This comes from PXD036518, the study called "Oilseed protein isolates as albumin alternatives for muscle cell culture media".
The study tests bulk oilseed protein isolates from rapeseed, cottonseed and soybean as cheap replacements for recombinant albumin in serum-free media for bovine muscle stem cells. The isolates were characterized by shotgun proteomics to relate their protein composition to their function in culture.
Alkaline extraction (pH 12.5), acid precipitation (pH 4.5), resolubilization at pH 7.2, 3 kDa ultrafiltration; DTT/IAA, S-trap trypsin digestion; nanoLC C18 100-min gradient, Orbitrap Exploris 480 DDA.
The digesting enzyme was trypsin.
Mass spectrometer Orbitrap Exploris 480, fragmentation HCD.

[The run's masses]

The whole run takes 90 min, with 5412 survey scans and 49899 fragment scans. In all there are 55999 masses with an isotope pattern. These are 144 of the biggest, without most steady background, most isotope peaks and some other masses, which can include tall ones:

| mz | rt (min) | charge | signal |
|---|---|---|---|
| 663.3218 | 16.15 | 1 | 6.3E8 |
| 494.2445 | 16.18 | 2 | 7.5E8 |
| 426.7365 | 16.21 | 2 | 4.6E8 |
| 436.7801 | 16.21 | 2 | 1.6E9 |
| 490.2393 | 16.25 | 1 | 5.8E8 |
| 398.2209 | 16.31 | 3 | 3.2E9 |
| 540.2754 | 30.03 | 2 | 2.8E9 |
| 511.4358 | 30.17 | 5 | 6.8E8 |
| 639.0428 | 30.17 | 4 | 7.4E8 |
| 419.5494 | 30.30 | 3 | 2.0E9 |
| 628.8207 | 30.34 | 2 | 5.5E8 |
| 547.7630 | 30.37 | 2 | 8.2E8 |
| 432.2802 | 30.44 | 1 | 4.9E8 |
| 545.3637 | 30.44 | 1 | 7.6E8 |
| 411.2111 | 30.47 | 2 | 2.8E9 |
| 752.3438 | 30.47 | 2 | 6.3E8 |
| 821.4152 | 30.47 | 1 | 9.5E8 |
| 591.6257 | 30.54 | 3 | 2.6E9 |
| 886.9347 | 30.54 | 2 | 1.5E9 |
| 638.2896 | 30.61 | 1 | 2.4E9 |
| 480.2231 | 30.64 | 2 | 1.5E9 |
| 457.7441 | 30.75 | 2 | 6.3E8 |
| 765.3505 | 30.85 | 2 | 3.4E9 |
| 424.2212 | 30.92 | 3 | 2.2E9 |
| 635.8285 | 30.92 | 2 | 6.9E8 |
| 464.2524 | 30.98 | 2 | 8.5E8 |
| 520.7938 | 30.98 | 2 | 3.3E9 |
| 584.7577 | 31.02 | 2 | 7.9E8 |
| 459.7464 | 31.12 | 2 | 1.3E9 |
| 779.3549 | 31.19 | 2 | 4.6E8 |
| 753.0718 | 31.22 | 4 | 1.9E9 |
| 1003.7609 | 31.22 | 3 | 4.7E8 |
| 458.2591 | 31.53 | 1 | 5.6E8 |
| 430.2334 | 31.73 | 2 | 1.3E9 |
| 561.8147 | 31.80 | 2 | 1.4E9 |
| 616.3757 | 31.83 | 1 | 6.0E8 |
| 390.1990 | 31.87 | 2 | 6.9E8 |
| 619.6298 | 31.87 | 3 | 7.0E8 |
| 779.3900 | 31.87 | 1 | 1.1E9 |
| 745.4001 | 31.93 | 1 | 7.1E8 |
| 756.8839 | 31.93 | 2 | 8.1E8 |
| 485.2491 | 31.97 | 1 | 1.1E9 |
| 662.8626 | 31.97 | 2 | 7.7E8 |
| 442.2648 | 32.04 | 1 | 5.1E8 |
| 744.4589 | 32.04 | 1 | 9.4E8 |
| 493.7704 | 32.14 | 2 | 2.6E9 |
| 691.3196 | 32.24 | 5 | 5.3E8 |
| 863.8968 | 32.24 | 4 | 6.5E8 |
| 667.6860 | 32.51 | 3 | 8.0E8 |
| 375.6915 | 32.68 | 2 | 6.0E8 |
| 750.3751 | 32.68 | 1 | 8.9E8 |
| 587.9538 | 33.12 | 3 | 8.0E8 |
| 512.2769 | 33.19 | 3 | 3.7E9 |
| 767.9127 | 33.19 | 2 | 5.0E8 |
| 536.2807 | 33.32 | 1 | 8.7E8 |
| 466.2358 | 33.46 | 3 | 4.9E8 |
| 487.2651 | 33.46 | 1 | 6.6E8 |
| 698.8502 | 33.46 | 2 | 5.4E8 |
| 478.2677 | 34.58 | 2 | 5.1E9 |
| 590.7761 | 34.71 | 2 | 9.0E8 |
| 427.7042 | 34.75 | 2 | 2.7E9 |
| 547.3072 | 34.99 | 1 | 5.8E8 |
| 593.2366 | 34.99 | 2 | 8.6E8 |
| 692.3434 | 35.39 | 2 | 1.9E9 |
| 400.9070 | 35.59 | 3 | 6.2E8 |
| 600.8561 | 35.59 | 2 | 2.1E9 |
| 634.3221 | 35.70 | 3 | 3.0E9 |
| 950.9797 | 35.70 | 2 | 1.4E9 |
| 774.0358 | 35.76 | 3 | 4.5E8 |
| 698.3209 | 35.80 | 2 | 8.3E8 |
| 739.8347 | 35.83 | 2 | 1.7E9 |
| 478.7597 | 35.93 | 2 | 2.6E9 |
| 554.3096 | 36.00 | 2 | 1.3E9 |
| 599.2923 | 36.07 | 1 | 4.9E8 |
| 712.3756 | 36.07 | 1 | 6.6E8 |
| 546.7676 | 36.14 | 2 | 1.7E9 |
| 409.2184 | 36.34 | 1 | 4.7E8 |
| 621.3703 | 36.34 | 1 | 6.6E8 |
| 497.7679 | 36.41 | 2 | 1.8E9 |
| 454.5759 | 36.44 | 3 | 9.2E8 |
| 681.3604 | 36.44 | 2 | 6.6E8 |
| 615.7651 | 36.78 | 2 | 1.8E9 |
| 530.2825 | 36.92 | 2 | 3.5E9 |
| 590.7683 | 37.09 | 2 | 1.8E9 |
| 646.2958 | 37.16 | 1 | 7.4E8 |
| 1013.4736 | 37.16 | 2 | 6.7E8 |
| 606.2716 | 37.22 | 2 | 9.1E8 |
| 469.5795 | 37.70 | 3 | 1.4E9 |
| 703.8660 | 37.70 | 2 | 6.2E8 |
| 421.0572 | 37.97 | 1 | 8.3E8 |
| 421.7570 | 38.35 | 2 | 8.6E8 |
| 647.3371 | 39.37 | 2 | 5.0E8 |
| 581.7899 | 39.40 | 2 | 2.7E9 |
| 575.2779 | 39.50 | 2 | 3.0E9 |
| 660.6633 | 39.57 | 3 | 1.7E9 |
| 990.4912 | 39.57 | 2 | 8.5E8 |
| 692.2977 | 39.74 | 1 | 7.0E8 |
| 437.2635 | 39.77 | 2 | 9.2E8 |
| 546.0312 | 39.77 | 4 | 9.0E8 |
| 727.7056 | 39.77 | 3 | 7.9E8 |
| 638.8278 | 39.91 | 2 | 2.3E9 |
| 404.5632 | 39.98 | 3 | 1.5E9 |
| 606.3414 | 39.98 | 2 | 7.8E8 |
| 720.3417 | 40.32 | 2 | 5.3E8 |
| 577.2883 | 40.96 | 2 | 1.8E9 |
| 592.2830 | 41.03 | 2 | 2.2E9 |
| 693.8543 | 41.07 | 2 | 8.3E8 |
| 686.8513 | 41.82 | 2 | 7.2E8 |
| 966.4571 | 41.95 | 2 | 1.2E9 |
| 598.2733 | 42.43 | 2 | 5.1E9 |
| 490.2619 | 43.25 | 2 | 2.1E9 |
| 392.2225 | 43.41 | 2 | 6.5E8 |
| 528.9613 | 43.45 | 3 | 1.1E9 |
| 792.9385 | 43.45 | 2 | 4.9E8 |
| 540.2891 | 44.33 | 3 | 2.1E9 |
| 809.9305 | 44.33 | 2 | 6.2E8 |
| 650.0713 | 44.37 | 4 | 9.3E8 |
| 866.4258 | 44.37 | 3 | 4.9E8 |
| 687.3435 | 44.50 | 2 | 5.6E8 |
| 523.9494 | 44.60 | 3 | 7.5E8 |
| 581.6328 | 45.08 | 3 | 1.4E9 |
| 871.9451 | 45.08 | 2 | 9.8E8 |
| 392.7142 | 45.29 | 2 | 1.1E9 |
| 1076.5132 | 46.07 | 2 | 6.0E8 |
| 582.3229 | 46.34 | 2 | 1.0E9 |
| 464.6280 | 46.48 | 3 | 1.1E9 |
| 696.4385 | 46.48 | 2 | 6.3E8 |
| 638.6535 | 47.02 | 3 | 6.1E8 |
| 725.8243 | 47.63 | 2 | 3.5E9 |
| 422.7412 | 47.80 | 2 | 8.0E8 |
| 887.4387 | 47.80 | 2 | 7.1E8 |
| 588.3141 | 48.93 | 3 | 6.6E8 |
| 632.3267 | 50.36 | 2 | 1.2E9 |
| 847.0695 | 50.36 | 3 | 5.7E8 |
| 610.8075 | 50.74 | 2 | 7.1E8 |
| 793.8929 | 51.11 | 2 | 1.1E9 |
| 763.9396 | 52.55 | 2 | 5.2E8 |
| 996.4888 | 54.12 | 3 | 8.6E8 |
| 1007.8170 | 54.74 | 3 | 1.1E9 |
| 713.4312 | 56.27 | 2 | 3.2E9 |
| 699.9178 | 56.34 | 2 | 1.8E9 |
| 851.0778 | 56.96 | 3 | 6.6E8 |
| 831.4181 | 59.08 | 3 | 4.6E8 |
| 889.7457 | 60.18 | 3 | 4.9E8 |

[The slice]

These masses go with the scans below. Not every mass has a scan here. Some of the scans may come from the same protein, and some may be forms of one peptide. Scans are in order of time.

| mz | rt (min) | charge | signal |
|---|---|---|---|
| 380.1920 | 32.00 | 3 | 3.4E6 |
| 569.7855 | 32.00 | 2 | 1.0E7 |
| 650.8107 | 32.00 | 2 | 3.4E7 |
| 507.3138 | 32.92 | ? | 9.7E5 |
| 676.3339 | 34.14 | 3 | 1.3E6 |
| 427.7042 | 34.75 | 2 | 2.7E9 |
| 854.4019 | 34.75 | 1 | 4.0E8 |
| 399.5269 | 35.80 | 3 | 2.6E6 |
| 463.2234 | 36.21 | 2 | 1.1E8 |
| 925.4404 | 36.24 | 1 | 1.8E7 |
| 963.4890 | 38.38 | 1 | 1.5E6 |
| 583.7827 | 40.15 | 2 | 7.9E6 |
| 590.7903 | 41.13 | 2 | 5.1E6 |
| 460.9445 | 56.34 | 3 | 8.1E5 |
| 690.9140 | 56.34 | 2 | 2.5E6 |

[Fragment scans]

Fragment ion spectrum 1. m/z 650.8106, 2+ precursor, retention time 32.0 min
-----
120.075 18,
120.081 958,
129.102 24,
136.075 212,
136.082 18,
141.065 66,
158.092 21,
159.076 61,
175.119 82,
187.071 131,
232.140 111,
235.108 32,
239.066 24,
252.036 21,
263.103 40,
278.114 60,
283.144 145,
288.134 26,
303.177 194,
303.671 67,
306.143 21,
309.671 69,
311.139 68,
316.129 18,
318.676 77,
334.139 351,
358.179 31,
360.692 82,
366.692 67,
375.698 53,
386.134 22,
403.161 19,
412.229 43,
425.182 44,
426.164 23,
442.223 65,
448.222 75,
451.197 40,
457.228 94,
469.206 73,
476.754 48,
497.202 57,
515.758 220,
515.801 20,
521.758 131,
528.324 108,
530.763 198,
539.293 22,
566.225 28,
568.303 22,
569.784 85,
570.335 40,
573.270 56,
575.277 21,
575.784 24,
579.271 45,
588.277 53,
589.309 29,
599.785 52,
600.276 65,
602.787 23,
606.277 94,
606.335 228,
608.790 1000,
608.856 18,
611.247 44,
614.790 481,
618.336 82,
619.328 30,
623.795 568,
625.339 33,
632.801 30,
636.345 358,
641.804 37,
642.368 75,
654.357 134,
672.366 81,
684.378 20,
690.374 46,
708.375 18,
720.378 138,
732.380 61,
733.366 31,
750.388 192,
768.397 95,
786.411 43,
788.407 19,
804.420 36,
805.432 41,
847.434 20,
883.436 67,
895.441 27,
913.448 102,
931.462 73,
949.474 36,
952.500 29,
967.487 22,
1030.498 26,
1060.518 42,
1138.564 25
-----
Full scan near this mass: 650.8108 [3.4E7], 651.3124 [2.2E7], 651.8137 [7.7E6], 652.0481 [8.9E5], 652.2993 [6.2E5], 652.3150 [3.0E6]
Matched peaks: 175.119 [y1+ +R]; 232.140 [y2+ +G]; 303.177 [y3+ +A]; 690.374 [y5+ +PK(+162.05)]; 804.420 [y6+ +N]; 967.487 [y7+ +Y]; 187.071 [b2+ +AD]; 334.139 [b3+ +F]; 497.202 [b4+ +Y]; 611.247 [b5+ +N]; 158.092 [y1-NH3+]; 316.129 [b3-H2O+]; 159.076 [a2+]; 306.143 [a3+]; 469.206 [a4+]; 641.804 [precursor-H2O++]; 425.182 [int. FYN]; 426.164 [int. DFY]; 120.081 [imm(F)]; 136.075 [imm(Y)]
Likeliest peptide: ADFYNPK(+162.05)AGR (medium, 75%)

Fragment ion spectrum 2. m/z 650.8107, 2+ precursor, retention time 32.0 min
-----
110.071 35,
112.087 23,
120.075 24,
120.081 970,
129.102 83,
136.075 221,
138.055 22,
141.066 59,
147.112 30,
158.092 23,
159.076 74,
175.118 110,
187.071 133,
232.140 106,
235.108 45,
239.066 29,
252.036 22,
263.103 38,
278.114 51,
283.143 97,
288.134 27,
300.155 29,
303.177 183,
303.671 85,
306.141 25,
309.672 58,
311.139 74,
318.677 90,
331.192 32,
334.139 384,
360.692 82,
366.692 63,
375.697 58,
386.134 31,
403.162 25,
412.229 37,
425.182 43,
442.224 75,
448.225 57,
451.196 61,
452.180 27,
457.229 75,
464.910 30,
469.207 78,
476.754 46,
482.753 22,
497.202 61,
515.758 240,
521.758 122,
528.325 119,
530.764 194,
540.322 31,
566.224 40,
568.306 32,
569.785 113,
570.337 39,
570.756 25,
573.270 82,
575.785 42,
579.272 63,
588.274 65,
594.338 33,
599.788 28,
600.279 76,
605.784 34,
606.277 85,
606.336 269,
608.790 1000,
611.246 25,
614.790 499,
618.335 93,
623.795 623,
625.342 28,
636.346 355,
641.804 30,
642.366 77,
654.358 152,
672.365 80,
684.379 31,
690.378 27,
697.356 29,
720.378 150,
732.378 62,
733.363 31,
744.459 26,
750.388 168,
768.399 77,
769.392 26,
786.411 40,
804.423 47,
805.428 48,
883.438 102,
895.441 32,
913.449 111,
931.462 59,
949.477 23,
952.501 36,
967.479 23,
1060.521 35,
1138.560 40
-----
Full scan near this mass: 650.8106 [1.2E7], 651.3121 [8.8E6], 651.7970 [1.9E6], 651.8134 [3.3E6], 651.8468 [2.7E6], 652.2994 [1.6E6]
Matched peaks: 175.118 [y1+ +R]; 232.140 [y2+ +G]; 303.177 [y3+ +A]; 690.378 [y5+ +PK(+162.05)]; 804.423 [y6+ +N]; 967.479 [y7+ +Y]; 187.071 [b2+ +AD]; 334.139 [b3+ +F]; 497.202 [b4+ +Y]; 611.246 [b5+ +N]; 158.092 [y1-NH3+]; 159.076 [a2+]; 306.141 [a3+]; 469.207 [a4+]; 641.804 [precursor-H2O++]; 425.182 [int. FYN]; 112.087 [imm(R-NH3)]; 120.081 [imm(F)]; 136.075 [imm(Y)]; 805.428 [y6+ isotope]
Likeliest peptide: ADFYNPK(+162.05)AGR (medium, 75%)

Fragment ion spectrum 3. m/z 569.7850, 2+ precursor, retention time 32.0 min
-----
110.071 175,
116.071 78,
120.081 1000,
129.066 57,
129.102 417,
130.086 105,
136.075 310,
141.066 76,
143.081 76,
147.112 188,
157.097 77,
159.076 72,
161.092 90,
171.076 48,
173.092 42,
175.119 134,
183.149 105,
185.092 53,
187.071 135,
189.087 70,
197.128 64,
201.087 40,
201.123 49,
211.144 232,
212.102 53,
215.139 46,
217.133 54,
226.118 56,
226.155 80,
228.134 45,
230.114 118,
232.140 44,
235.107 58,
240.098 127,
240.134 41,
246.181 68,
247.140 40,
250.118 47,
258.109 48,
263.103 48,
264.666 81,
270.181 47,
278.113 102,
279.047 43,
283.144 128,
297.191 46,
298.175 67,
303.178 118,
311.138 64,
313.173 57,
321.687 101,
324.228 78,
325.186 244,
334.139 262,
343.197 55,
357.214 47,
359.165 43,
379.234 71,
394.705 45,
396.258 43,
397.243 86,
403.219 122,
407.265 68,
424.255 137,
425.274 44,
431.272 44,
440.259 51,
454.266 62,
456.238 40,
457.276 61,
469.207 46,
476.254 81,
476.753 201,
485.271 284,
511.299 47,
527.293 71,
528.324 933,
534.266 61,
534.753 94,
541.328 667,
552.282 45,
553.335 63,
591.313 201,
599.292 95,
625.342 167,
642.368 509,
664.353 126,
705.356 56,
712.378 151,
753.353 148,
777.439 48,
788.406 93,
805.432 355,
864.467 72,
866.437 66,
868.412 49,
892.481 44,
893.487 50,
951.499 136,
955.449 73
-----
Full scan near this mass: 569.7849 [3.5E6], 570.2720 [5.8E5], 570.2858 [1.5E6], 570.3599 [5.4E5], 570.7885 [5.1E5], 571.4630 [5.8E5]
Matched peaks: 175.119 [y1+ +R]; 232.140 [y2+ +G]; 303.178 [y3+ +A]; 431.272 [y4+ +K]; 528.324 [y5+ +P]; 264.666 [y5++]; 642.368 [y6+ +N]; 321.687 [y6++]; 805.432 [y7+ +Y]; 403.219 [y7++]; 476.753 [y8++ +F]; 534.266 [y9++ +D]; 187.071 [b2+ +AD]; 334.139 [b3+ +F]; 511.299 [y5-NH3+]; 625.342 [y6-NH3+]; 313.173 [y6-NH3++]; 788.406 [y7-NH3+]; 394.705 [y7-NH3++]; 159.076 [a2+]; 129.066 [int. AG]; 212.102 [int. NP]; 226.155 [int. PK]; 235.107 [int. DF-CO]; 250.118 [int. YN-CO]; 263.103 [int. DF]; 278.113 [int. YN]; 283.144 [int. FY-CO]; 297.191 [int. PKA]; 311.138 [int. FY]; 120.081 [imm(F)]; 136.075 [imm(Y)]
Likeliest peptide: ADFYNPKAGR (high, 99%)

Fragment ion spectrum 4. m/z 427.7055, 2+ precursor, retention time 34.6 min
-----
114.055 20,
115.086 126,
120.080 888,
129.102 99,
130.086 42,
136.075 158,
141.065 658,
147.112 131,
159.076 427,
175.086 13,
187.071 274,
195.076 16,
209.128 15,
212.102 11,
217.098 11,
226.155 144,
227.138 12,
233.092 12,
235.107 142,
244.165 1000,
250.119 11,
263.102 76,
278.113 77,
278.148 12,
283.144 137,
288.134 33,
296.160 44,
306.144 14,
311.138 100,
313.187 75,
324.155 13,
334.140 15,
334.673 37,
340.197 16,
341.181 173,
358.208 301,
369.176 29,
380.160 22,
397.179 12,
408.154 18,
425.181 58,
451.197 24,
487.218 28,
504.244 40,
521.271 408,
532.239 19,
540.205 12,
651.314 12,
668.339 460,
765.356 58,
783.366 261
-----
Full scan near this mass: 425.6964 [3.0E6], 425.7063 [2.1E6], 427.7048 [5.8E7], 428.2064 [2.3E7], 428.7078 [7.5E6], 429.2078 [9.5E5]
Compared with scan 3, the neutral mass is about 284.16 Da lighter. Shared peaks include that scan's b2+ and b3+. Moved by the same mass, divided by the ion's charge: scan 3's y4+ to 147.112 (y1+ here), y5+ to 244.165 (y2+ here), y6+ to 358.208 (y3+ here), y7+ to 521.271 (y4+ here), y8++ to 334.673 (y5++ here).
Matched peaks: 147.112 [y1+ +K]; 244.165 [y2+ +P]; 358.208 [y3+ +N]; 521.271 [y4+ +Y]; 668.339 [y5+ +F]; 334.673 [y5++]; 783.366 [y6+ +D]; 187.071 [b2+ +AD]; 334.140 [b3+ +F]; 129.102 [y1-H2O+]; 130.086 [y1-NH3+]; 226.155 [y2-H2O+]; 227.138 [y2-NH3+]; 340.197 [y3-H2O+]; 341.181 [y3-NH3+]; 504.244 [y4-NH3+]; 651.314 [y5-NH3+]; 765.356 [y6-H2O+]; 159.076 [a2+]; 306.144 [a3+]; 212.102 [int. NP]; 235.107 [int. DF-CO]; 250.119 [int. YN-CO]; 263.102 [int. DF]; 278.113 [int. YN]; 283.144 [int. FY-CO]; 311.138 [int. FY]; 425.181 [int. FYN]; 540.205 [int. DFYN]; 120.080 [imm(F)]; 136.075 [imm(Y)]
Likeliest peptide: ADFYNPK (high, 99%)

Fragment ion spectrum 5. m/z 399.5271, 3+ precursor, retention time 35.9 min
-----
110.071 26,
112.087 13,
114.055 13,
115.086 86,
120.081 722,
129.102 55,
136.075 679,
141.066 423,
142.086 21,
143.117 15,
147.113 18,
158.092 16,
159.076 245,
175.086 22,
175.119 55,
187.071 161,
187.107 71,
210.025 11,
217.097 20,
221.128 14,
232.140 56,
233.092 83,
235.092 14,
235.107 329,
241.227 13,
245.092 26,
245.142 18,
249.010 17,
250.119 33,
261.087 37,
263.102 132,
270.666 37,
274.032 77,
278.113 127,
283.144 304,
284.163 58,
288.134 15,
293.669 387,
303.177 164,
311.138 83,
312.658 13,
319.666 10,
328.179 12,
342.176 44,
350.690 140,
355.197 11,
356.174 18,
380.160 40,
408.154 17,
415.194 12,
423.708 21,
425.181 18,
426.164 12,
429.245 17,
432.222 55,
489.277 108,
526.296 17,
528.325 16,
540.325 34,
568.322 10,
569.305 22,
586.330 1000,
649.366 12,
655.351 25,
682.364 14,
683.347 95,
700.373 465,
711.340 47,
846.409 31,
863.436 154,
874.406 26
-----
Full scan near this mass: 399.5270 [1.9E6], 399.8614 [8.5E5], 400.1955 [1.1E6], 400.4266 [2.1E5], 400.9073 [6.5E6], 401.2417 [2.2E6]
Against scan 3, the neutral mass is about 58.00 Da heavier. Shared peaks include scan 3's b2+, y1+, y2+ and y3+. Shifted by that mass, divided by the ion's charge: scan 3's y4+ to 489.277, y5+ to 586.330, y5++ to 293.669, y6+ to 700.373, y6++ to 350.690.
Matched peaks: 175.119 [y1+ +R]; 232.140 [y2+ +G]; 303.177 [y3+ +A]; 489.277 [y4+ +K(+58.01)]; 245.142 [y4++]; 586.330 [y5+ +P]; 293.669 [y5++]; 700.373 [y6+ +N]; 350.690 [y6++]; 863.436 [y7+ +Y]; 432.222 [y7++]; 187.071 [b2+ +AD]; 158.092 [y1-NH3+]; 569.305 [y5-NH3+]; 683.347 [y6-NH3+]; 342.176 [y6-NH3++]; 846.409 [y7-NH3+]; 423.708 [y7-NH3++]; 159.076 [a2+]; 235.107 [int. DF-CO]; 250.119 [int. YN-CO]; 263.102 [int. DF]; 278.113 [int. YN]; 283.144 [int. FY-CO]; 311.138 [int. FY]; 355.197 [int. PK(+58.01)A]; 425.181 [int. FYN]; 426.164 [int. DFY]; 112.087 [imm(R-NH3)]; 120.081 [imm(F)]; 136.075 [imm(Y)]
Likeliest peptide: ADFYNPK(+58.01)AGR (medium, 75%)

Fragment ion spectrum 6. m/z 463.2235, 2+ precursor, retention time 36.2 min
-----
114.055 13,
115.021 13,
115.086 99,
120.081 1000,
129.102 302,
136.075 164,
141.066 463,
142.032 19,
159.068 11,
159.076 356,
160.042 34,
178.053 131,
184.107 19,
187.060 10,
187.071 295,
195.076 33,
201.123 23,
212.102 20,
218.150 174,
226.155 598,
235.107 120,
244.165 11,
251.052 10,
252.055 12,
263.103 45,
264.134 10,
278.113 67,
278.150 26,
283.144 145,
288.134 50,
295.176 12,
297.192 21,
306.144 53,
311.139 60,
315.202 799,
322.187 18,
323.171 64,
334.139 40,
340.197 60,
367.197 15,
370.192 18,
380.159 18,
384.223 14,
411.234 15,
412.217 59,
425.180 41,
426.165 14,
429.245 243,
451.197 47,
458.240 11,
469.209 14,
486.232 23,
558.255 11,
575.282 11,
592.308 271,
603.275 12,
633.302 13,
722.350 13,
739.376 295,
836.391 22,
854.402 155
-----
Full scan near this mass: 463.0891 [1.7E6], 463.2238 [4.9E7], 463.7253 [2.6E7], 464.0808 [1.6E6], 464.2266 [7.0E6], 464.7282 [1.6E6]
Compared with scan 4, this peptide measures about 71.04 Da heavier. Shared peaks include that scan's b2+ and b3+. Shifted by that mass: scan 4's y1+ to 218.150 (y2+ here), y2+ to 315.202 (y3+ here), y3+ to 429.245 (y4+ here), y4+ to 592.308 (y5+ here), y5+ to 739.376 (y6+ here).
Matched peaks: 218.150 [y2+ +KA]; 315.202 [y3+ +P]; 429.245 [y4+ +N]; 592.308 [y5+ +Y]; 739.376 [y6+ +F]; 370.192 [y6++]; 854.402 [y7+ +D]; 187.071 [b2+ +AD]; 334.139 [b3+ +F]; 836.391 [b7+]; 201.123 [y2-NH3+]; 297.192 [y3-H2O+]; 411.234 [y4-H2O+]; 412.217 [y4-NH3+]; 575.282 [y5-NH3+]; 722.350 [y6-NH3+]; 159.076 [a2+]; 306.144 [a3+]; 184.107 [int. NP-CO]; 212.102 [int. NP]; 226.155 [int. PK]; 235.107 [int. DF-CO]; 263.103 [int. DF]; 278.113 [int. YN]; 283.144 [int. FY-CO]; 311.139 [int. FY]; 340.197 [int. NPK]; 425.180 [int. FYN]; 426.165 [int. DFY]; 120.081 [imm(F)]; 136.075 [imm(Y)]
Likeliest peptide: ADFYNPKA (high, 99%)

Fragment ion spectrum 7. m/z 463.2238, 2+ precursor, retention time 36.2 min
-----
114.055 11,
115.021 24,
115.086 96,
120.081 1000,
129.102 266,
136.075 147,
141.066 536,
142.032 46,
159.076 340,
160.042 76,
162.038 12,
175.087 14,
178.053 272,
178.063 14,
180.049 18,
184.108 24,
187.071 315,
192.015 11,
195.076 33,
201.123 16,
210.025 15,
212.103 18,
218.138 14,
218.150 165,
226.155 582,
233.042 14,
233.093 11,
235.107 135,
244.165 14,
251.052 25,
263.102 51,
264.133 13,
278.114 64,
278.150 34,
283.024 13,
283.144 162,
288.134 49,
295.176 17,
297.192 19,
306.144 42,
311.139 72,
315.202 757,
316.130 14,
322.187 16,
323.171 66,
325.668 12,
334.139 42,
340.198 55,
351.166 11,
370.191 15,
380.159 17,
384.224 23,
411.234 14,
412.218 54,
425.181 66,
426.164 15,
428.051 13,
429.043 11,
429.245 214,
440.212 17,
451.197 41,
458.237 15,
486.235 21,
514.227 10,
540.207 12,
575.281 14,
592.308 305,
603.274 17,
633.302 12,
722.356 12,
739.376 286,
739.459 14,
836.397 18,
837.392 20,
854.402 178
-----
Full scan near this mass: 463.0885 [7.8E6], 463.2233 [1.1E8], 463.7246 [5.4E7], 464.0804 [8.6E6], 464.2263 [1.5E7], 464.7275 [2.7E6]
Same precursor as scan 6 and at about the same time. The peaks in common include that scan's b7+, y2+, y3+, y4+, y5+, y6+, y6++ and y7+.
Matched peaks: 218.150 [y2+ +KA]; 315.202 [y3+ +P]; 429.245 [y4+ +N]; 592.308 [y5+ +Y]; 739.376 [y6+ +F]; 370.191 [y6++]; 854.402 [y7+ +D]; 187.071 [b2+ +AD]; 334.139 [b3+ +F]; 836.397 [b7+]; 201.123 [y2-NH3+]; 297.192 [y3-H2O+]; 411.234 [y4-H2O+]; 412.218 [y4-NH3+]; 575.281 [y5-NH3+]; 722.356 [y6-NH3+]; 316.130 [b3-H2O+]; 159.076 [a2+]; 306.144 [a3+]; 184.108 [int. NP-CO]; 212.103 [int. NP]; 226.155 [int. PK]; 235.107 [int. DF-CO]; 263.102 [int. DF]; 278.114 [int. YN]; 283.144 [int. FY-CO]; 311.139 [int. FY]; 340.198 [int. NPK]; 425.181 [int. FYN]; 426.164 [int. DFY]; 540.207 [int. DFYN]; 120.081 [imm(F)]; 136.075 [imm(Y)]
Likeliest peptide: ADFYNPKA (high, 99%)

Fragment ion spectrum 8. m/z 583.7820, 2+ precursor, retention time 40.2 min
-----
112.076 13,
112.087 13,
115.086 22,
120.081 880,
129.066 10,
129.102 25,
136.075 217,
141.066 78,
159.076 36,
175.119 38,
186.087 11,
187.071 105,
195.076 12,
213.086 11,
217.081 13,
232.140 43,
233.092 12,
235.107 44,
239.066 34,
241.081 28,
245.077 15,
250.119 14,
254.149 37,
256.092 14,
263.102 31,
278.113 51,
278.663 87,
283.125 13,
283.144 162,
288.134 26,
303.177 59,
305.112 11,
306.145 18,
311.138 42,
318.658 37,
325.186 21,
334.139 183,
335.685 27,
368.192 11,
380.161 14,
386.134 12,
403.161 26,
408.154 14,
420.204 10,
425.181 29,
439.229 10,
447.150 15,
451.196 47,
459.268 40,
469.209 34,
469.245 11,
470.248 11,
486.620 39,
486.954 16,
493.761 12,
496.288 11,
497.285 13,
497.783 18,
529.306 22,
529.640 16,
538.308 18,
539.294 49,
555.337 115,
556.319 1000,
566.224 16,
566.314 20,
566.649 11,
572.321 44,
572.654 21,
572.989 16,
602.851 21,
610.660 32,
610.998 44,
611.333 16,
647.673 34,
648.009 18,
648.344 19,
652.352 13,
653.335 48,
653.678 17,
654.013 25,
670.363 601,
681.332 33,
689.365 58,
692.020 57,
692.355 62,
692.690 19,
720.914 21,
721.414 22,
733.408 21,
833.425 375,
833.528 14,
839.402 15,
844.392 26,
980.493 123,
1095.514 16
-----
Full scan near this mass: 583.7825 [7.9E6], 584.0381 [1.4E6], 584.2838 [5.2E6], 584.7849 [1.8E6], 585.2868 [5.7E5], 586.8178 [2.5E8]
Relative to scan 3, this peptide measures about 27.99 Da heavier. Shared peaks include scan 3's b2+, b3+, y1+, y2+ and y3+. Moved by the same mass, divided by the ion's charge: that scan's y4+ to 459.268, y5+ to 556.319, y5++ to 278.663, y6+ to 670.363, y6++ to 335.685.
Matched peaks: 175.119 [y1+ +R]; 232.140 [y2+ +G]; 303.177 [y3+ +A]; 459.268 [y4+ +K(+27.99)]; 556.319 [y5+ +P]; 278.663 [y5++]; 670.363 [y6+ +N]; 335.685 [y6++]; 833.425 [y7+ +Y]; 980.493 [y8+ +F]; 1095.514 [y9+ +D]; 187.071 [b2+ +AD]; 334.139 [b3+ +F]; 539.294 [y5-NH3+]; 653.335 [y6-NH3+]; 159.076 [a2+]; 306.145 [a3+]; 129.066 [int. AG]; 235.107 [int. DF-CO]; 250.119 [int. YN-CO]; 254.149 [int. PK(+27.99)]; 263.102 [int. DF]; 278.113 [int. YN]; 283.144 [int. FY-CO]; 311.138 [int. FY]; 325.186 [int. PK(+27.99)A]; 368.192 [int. NPK(+27.99)]; 425.181 [int. FYN]; 439.229 [int. NPK(+27.99)A]; 112.087 [imm(R-NH3)]; 120.081 [imm(F)]; 136.075 [imm(Y)]
Likeliest peptide: ADFYNPK(+27.99)AGR (fairly high, 90%)

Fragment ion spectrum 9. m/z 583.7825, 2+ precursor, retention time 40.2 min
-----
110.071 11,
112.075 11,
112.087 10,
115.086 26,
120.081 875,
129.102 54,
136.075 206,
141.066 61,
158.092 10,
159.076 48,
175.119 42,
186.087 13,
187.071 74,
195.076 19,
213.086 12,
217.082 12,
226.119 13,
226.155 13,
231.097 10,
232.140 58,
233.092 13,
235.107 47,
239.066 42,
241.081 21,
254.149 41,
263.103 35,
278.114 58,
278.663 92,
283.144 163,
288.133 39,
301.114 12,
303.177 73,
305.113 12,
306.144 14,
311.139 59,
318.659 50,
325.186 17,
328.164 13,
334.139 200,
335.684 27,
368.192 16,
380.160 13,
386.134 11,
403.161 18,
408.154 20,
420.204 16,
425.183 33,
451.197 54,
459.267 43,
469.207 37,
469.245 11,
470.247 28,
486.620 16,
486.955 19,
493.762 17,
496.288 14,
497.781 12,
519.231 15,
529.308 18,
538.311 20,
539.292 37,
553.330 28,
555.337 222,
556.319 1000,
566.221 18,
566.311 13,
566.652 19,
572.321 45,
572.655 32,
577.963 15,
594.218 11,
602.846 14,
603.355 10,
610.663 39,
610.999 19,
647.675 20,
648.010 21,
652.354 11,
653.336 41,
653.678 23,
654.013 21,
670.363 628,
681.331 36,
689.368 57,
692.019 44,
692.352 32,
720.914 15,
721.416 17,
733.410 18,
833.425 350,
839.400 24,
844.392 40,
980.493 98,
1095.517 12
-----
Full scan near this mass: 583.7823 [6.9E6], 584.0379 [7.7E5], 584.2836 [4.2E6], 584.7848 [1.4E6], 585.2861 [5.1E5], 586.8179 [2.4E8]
The same precursor as scan 8 and at about the same time. Recurring here: scan 8's y4+, y5+, y5++, y6+, y6++, y7+, y8+ and y9+.
Matched peaks: 175.119 [y1+ +R]; 232.140 [y2+ +G]; 303.177 [y3+ +A]; 459.267 [y4+ +K(+27.99)]; 556.319 [y5+ +P]; 278.663 [y5++]; 670.363 [y6+ +N]; 335.684 [y6++]; 833.425 [y7+ +Y]; 980.493 [y8+ +F]; 1095.517 [y9+ +D]; 187.071 [b2+ +AD]; 334.139 [b3+ +F]; 158.092 [y1-NH3+]; 539.292 [y5-NH3+]; 653.336 [y6-NH3+]; 594.218 [b5-NH3+]; 159.076 [a2+]; 306.144 [a3+]; 226.155 [int. PK(+27.99)-CO]; 235.107 [int. DF-CO]; 254.149 [int. PK(+27.99)]; 263.103 [int. DF]; 278.114 [int. YN]; 283.144 [int. FY-CO]; 311.139 [int. FY]; 325.186 [int. PK(+27.99)A]; 368.192 [int. NPK(+27.99)]; 425.183 [int. FYN]; 112.087 [imm(R-NH3)]; 120.081 [imm(F)]; 136.075 [imm(Y)]
Likeliest peptide: ADFYNPK(+27.99)AGR (fairly high, 90%)

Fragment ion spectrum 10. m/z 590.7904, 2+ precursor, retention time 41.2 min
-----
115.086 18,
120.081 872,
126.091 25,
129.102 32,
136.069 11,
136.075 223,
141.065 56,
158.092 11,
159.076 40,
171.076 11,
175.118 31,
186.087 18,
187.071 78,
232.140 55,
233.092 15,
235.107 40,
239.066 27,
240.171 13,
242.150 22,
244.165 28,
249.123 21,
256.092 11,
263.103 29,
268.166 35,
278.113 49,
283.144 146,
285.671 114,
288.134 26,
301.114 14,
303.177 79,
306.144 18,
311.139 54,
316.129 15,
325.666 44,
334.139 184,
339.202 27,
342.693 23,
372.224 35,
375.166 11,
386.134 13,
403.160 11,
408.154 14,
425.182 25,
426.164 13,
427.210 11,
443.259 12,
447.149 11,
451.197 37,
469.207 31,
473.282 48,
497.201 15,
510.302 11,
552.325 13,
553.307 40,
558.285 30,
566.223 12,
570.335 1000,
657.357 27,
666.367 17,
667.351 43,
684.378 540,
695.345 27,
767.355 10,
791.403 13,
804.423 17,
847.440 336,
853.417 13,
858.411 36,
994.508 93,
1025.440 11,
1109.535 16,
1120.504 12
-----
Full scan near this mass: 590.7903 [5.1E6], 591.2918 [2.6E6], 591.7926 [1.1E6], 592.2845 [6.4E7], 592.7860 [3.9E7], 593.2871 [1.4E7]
Relative to scan 3, this peptide measures about 42.01 Da heavier. Recurring here: that scan's b2+, b3+, y1+, y2+ and y3+. Shifted by that mass, divided by the ion's charge: scan 3's y4+ to 473.282, y5+ to 570.335, y5++ to 285.671, y6+ to 684.378, y6++ to 342.693.
Matched peaks: 175.118 [y1+ +R]; 232.140 [y2+ +G]; 303.177 [y3+ +A]; 473.282 [y4+ +K(+42.01)]; 570.335 [y5+ +P]; 285.671 [y5++]; 684.378 [y6+ +N]; 342.693 [y6++]; 847.440 [y7+ +Y]; 994.508 [y8+ +F]; 1109.535 [y9+ +D]; 187.071 [b2+ +AD]; 334.139 [b3+ +F]; 497.201 [b4+ +Y]; 158.092 [y1-NH3+]; 553.307 [y5-NH3+]; 667.351 [y6-NH3+]; 316.129 [b3-H2O+]; 159.076 [a2+]; 306.144 [a3+]; 469.207 [a4+]; 235.107 [int. DF-CO]; 240.171 [int. PK(+42.01)-CO]; 242.150 [int. K(+42.01)A]; 263.103 [int. DF]; 268.166 [int. PK(+42.01)]; 278.113 [int. YN]; 283.144 [int. FY-CO]; 311.139 [int. FY]; 339.202 [int. PK(+42.01)A]; 375.166 [int. YNP]; 425.182 [int. FYN]; 426.164 [int. DFY]; 120.081 [imm(F)]; 126.091 [imm(K(ac)-NH3)]; 136.075 [imm(Y)]
Likeliest peptide: ADFYNPK(+42.01)AGR (fairly high, 90%)

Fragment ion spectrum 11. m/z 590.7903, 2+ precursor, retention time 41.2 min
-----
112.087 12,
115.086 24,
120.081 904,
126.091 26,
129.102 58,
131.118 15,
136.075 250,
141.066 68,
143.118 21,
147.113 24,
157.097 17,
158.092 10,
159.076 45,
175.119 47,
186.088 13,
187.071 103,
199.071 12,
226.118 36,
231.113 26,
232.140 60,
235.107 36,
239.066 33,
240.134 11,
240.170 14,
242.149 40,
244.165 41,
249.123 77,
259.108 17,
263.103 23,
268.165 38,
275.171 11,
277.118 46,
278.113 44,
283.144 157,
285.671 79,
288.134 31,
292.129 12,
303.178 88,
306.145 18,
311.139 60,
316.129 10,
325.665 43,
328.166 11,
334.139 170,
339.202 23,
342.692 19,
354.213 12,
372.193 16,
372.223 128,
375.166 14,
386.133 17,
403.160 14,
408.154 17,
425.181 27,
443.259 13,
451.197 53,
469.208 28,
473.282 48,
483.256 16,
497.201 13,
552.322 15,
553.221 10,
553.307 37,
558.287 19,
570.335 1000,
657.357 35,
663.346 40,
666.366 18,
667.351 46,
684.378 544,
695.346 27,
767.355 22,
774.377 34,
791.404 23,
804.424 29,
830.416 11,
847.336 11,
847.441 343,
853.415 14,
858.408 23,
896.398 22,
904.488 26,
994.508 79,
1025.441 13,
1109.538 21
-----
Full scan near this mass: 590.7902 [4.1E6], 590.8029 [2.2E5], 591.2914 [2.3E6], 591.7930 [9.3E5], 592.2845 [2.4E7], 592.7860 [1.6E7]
Same precursor as scan 10 and at about the same time. Shared peaks include that scan's y4+, y5+, y5++, y6+, y6++, y7+, y8+ and y9+.
Matched peaks: 175.119 [y1+ +R]; 232.140 [y2+ +G]; 303.178 [y3+ +A]; 473.282 [y4+ +K(+42.01)]; 570.335 [y5+ +P]; 285.671 [y5++]; 684.378 [y6+ +N]; 342.692 [y6++]; 847.441 [y7+ +Y]; 994.508 [y8+ +F]; 1109.538 [y9+ +D]; 187.071 [b2+ +AD]; 334.139 [b3+ +F]; 497.201 [b4+ +Y]; 158.092 [y1-NH3+]; 553.307 [y5-NH3+]; 667.351 [y6-NH3+]; 830.416 [y7-NH3+]; 316.129 [b3-H2O+]; 159.076 [a2+]; 306.145 [a3+]; 469.208 [a4+]; 235.107 [int. DF-CO]; 240.170 [int. PK(+42.01)-CO]; 242.149 [int. K(+42.01)A]; 263.103 [int. DF]; 268.165 [int. PK(+42.01)]; 278.113 [int. YN]; 283.144 [int. FY-CO]; 311.139 [int. FY]; 339.202 [int. PK(+42.01)A]; 375.166 [int. YNP]; 425.181 [int. FYN]; 112.087 [imm(R-NH3)]; 120.081 [imm(F)]; 126.091 [imm(K(ac)-NH3)]; 136.075 [imm(Y)]; 143.118 [imm(K(ac))]
Likeliest peptide: ADFYNPK(+42.01)AGR (fairly high, 90%)

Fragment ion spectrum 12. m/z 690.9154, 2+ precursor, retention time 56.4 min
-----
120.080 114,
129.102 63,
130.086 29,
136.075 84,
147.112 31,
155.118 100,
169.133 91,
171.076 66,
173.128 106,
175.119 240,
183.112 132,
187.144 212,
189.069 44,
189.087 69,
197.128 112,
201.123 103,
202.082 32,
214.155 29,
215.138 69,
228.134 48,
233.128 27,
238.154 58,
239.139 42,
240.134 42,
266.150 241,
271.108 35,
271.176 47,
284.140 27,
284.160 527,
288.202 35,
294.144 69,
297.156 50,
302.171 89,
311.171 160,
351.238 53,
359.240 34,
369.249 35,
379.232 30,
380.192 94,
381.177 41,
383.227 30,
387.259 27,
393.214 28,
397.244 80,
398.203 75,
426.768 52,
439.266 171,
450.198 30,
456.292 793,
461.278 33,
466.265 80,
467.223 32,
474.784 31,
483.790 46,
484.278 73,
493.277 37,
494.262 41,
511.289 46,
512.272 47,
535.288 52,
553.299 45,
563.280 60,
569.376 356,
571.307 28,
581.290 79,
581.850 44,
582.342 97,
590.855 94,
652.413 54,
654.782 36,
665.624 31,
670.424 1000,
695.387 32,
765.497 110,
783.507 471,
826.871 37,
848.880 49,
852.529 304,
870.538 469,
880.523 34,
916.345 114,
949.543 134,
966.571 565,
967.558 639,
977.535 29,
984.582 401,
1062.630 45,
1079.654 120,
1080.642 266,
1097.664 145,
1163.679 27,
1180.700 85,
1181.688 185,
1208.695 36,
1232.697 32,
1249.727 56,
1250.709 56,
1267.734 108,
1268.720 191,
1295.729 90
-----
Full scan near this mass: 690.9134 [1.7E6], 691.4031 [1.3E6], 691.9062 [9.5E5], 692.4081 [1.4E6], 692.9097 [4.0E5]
Matched peaks: 175.119 [y1+ +R]; 288.202 [y2+ +L]; 359.240 [y3+ +A]; 456.292 [y4+ +P]; 569.376 [y5+ +L]; 670.424 [y6+ +T]; 783.507 [y7+ +L]; 870.538 [y8+ +S]; 984.582 [y9+ +N]; 1097.664 [y10+ +L]; 1180.700 [y11+ +T(-18.01)]; 590.855 [y11++]; 1267.734 [y12+ +S]; 201.123 [b2+ +IS]; 284.160 [b3+ +T(-18.01)]; 397.244 [b4+ +L]; 511.289 [b5+ +N]; 271.176 [y2-NH3+]; 439.266 [y4-NH3+]; 652.413 [y6-H2O+]; 765.497 [y7-H2O+]; 852.529 [y8-H2O+]; 426.768 [y8-H2O++]; 966.571 [y9-H2O+]; 967.558 [y9-NH3+]; 483.790 [y9-H2O++]; 484.278 [y9-NH3++]; 1079.654 [y10-H2O+]; 1080.642 [y10-NH3+]; 1163.679 [y11-NH3+]; 581.850 [y11-H2O++]; 582.342 [y11-NH3++]; 1249.727 [y12-H2O+]; 1250.709 [y12-NH3+]; 183.112 [b2-H2O+]; 266.150 [b3-H2O+]; 379.232 [b4-H2O+]; 493.277 [b5-H2O+]; 494.262 [b5-NH3+]; 581.290 [b6-NH3+]; 173.128 [a2+]; 369.249 [a4+]; 169.133 [int. T(-18.01)L-CO]; 171.076 [int. ST(-18.01)]; 187.144 [int. LT-CO]; 197.128 [int. T(-18.01)L]; 202.082 [int. NS]; 215.138 [int. LT]; 228.134 [int. LN]; 302.171 [int. SLT]; 311.171 [int. T(-18.01)LN]; 383.227 [int. TLPA]; 398.203 [int. ST(-18.01)LN]
Likeliest peptide: IST(-18.01)LNSLTLPALR (fairly high, 85%)

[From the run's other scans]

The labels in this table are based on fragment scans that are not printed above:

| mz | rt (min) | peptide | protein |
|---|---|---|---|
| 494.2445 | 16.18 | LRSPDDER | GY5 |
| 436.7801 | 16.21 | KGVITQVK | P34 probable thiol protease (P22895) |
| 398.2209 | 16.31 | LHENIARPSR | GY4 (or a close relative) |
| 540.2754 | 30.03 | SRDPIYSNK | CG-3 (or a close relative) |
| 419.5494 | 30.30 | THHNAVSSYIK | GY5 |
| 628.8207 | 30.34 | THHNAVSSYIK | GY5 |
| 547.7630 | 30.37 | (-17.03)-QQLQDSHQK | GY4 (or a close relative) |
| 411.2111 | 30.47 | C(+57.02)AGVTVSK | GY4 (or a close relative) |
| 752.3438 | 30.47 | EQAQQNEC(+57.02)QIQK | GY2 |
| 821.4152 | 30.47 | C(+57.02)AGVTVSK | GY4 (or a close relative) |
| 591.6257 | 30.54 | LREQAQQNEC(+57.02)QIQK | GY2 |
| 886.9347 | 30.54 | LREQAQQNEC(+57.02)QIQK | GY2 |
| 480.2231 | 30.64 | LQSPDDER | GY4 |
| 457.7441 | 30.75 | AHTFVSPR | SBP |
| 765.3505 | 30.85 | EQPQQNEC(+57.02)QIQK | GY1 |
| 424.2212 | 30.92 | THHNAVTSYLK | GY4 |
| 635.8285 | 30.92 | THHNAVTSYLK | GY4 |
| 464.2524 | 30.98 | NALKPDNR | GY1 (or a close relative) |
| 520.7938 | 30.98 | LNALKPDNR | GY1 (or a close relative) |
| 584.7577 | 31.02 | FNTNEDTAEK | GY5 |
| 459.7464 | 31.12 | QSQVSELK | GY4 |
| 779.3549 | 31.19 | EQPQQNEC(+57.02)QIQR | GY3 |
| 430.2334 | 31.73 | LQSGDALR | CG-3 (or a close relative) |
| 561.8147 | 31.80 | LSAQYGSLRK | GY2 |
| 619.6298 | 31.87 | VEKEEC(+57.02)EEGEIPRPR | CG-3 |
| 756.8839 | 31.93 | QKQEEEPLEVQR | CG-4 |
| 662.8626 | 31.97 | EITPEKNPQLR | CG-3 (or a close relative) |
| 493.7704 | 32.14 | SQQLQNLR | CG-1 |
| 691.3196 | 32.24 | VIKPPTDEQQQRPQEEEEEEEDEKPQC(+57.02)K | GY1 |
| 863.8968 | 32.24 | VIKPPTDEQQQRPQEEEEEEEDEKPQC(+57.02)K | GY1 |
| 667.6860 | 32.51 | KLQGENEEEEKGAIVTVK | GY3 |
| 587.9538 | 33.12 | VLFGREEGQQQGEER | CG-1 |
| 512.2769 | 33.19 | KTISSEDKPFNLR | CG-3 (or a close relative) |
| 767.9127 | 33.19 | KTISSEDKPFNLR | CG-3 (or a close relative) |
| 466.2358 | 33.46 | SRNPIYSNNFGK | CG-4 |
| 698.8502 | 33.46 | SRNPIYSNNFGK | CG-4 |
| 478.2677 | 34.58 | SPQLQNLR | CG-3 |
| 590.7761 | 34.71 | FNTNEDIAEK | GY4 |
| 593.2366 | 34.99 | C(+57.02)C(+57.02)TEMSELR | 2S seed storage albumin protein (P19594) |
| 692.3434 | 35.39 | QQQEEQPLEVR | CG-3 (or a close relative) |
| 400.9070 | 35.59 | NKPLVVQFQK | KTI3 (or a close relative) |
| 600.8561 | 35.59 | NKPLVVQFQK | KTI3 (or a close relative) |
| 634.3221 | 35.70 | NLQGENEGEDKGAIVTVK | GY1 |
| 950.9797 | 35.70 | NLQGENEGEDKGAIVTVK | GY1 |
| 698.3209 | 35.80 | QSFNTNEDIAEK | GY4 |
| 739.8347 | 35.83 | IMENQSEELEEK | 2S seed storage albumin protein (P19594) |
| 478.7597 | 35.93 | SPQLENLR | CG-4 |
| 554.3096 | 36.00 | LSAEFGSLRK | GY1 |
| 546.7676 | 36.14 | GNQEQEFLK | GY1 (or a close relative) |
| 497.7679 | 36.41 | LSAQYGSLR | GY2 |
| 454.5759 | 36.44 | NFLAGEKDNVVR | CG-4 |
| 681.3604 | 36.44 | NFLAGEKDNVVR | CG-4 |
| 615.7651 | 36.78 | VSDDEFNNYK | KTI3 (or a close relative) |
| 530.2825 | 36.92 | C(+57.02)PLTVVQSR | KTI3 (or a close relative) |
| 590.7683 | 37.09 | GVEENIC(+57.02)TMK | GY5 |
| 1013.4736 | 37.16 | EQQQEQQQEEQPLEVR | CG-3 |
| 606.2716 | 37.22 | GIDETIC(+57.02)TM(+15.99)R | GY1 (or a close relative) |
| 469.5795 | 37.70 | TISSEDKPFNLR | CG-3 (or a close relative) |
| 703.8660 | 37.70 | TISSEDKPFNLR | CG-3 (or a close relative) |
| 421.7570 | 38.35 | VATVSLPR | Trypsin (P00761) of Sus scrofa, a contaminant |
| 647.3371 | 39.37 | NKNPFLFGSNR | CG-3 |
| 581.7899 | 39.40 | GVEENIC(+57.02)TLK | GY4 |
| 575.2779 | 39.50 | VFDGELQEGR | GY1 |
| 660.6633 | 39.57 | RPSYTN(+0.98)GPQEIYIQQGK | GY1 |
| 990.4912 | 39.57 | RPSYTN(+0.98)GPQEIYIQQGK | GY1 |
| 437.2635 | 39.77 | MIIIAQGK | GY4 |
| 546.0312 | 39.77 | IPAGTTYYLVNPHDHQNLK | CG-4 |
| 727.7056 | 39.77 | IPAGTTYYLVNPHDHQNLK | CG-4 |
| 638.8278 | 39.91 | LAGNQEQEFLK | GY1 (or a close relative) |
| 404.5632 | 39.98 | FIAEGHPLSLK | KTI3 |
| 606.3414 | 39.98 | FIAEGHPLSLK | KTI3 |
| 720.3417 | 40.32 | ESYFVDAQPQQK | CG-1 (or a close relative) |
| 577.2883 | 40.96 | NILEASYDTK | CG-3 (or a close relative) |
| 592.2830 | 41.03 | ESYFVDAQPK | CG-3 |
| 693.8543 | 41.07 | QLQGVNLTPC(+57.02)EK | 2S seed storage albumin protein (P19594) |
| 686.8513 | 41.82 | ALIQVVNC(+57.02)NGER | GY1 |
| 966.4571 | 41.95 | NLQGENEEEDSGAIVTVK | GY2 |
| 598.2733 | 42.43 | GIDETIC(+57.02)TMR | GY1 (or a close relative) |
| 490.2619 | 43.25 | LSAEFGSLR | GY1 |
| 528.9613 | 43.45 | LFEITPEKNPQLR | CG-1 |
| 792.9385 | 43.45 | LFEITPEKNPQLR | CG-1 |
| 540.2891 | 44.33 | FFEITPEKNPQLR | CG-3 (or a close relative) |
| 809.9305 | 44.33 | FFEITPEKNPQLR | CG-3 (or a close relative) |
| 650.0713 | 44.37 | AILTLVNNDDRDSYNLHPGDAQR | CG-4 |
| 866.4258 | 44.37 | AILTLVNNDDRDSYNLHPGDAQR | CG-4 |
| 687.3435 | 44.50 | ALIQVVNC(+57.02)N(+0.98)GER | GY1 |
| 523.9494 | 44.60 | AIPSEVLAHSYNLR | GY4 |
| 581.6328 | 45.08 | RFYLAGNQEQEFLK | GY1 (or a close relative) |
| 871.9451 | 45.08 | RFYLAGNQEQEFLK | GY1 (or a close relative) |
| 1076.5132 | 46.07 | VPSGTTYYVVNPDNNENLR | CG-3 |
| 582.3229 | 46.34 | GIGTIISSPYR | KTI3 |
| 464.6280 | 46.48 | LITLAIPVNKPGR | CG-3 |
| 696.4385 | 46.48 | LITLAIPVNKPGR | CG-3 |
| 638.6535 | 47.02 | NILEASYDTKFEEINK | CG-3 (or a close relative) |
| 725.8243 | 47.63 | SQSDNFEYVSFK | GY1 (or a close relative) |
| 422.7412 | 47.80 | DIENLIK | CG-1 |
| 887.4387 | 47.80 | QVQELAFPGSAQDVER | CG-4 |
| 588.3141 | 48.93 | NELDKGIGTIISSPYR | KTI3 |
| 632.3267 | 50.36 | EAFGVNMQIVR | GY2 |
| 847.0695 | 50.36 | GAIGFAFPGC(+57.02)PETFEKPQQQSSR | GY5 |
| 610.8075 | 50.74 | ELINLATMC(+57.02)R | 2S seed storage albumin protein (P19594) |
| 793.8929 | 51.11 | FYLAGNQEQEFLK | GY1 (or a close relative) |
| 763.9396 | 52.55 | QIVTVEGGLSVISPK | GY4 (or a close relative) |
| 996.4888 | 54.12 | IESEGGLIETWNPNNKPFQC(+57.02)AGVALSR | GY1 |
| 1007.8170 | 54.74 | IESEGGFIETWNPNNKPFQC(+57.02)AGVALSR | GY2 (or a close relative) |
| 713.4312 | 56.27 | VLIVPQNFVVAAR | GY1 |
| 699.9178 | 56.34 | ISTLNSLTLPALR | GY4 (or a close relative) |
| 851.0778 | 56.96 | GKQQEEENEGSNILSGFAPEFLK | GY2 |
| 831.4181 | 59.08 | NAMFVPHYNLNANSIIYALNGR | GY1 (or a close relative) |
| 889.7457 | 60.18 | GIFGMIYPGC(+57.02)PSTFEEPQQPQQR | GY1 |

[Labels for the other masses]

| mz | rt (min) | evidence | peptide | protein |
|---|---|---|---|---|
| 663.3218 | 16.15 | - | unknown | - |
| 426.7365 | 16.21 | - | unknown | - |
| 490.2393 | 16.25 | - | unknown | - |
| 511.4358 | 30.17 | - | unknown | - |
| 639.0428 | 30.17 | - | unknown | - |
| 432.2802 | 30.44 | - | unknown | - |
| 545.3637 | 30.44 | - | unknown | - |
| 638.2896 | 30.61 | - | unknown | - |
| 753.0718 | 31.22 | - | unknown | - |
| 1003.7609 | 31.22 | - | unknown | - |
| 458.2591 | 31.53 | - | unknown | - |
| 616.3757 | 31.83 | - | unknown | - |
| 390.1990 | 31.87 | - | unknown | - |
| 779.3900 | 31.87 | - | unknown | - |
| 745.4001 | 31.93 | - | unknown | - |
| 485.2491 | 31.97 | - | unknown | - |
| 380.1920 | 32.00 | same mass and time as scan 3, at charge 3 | ADFYNPKAGR | GY4 (or a close relative) |
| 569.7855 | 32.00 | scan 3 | ADFYNPKAGR | GY4 (or a close relative) |
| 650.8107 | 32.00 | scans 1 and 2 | ADFYNPK(+162.05)AGR (uncertain) | GY4 (or a close relative), if the peptide is right |
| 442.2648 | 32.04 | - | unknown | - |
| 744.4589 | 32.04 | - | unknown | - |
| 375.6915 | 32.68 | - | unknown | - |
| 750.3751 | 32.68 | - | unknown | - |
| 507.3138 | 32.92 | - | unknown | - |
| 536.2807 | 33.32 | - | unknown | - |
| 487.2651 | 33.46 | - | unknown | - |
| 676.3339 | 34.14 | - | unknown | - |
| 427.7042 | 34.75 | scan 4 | ADFYNPK | GY4 (or a close relative) |
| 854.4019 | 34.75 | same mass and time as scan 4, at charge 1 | ADFYNPK | GY4 (or a close relative) |
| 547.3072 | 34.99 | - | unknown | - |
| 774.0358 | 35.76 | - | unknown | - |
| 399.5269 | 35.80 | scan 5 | ADFYNPK(+58.01)AGR (uncertain) | GY4 (or a close relative), if the peptide is right |
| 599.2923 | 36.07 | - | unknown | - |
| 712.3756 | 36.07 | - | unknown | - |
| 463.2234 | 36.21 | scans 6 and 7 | ADFYNPKA | GY4 (or a close relative) |
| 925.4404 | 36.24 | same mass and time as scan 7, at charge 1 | ADFYNPKA | GY4 (or a close relative) |
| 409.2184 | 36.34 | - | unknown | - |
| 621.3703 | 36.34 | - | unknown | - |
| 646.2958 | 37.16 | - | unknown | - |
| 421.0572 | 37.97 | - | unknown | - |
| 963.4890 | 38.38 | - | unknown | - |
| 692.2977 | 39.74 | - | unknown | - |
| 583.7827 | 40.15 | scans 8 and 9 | ADFYNPK(+27.99)AGR | GY4 (or a close relative) |
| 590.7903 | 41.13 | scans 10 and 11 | ADFYNPK(+42.01)AGR | GY4 (or a close relative) |
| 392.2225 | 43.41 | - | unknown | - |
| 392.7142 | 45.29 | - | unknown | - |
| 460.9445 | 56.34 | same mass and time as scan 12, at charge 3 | IST(-18.01)LNSLTLPALR | GY4 (or a close relative) |
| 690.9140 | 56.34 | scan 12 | IST(-18.01)LNSLTLPALR | GY4 (or a close relative) |

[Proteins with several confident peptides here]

- Scans 3, 4, 6, 7, 8, 9, 10, 11 and 12: 4 peptides of Glycinin G4 (GY4, P02858). These scans cover residues 399-421 of its 563 residues. Each could also come from a close relative. Scans 1, 2 and 5 may belong here too.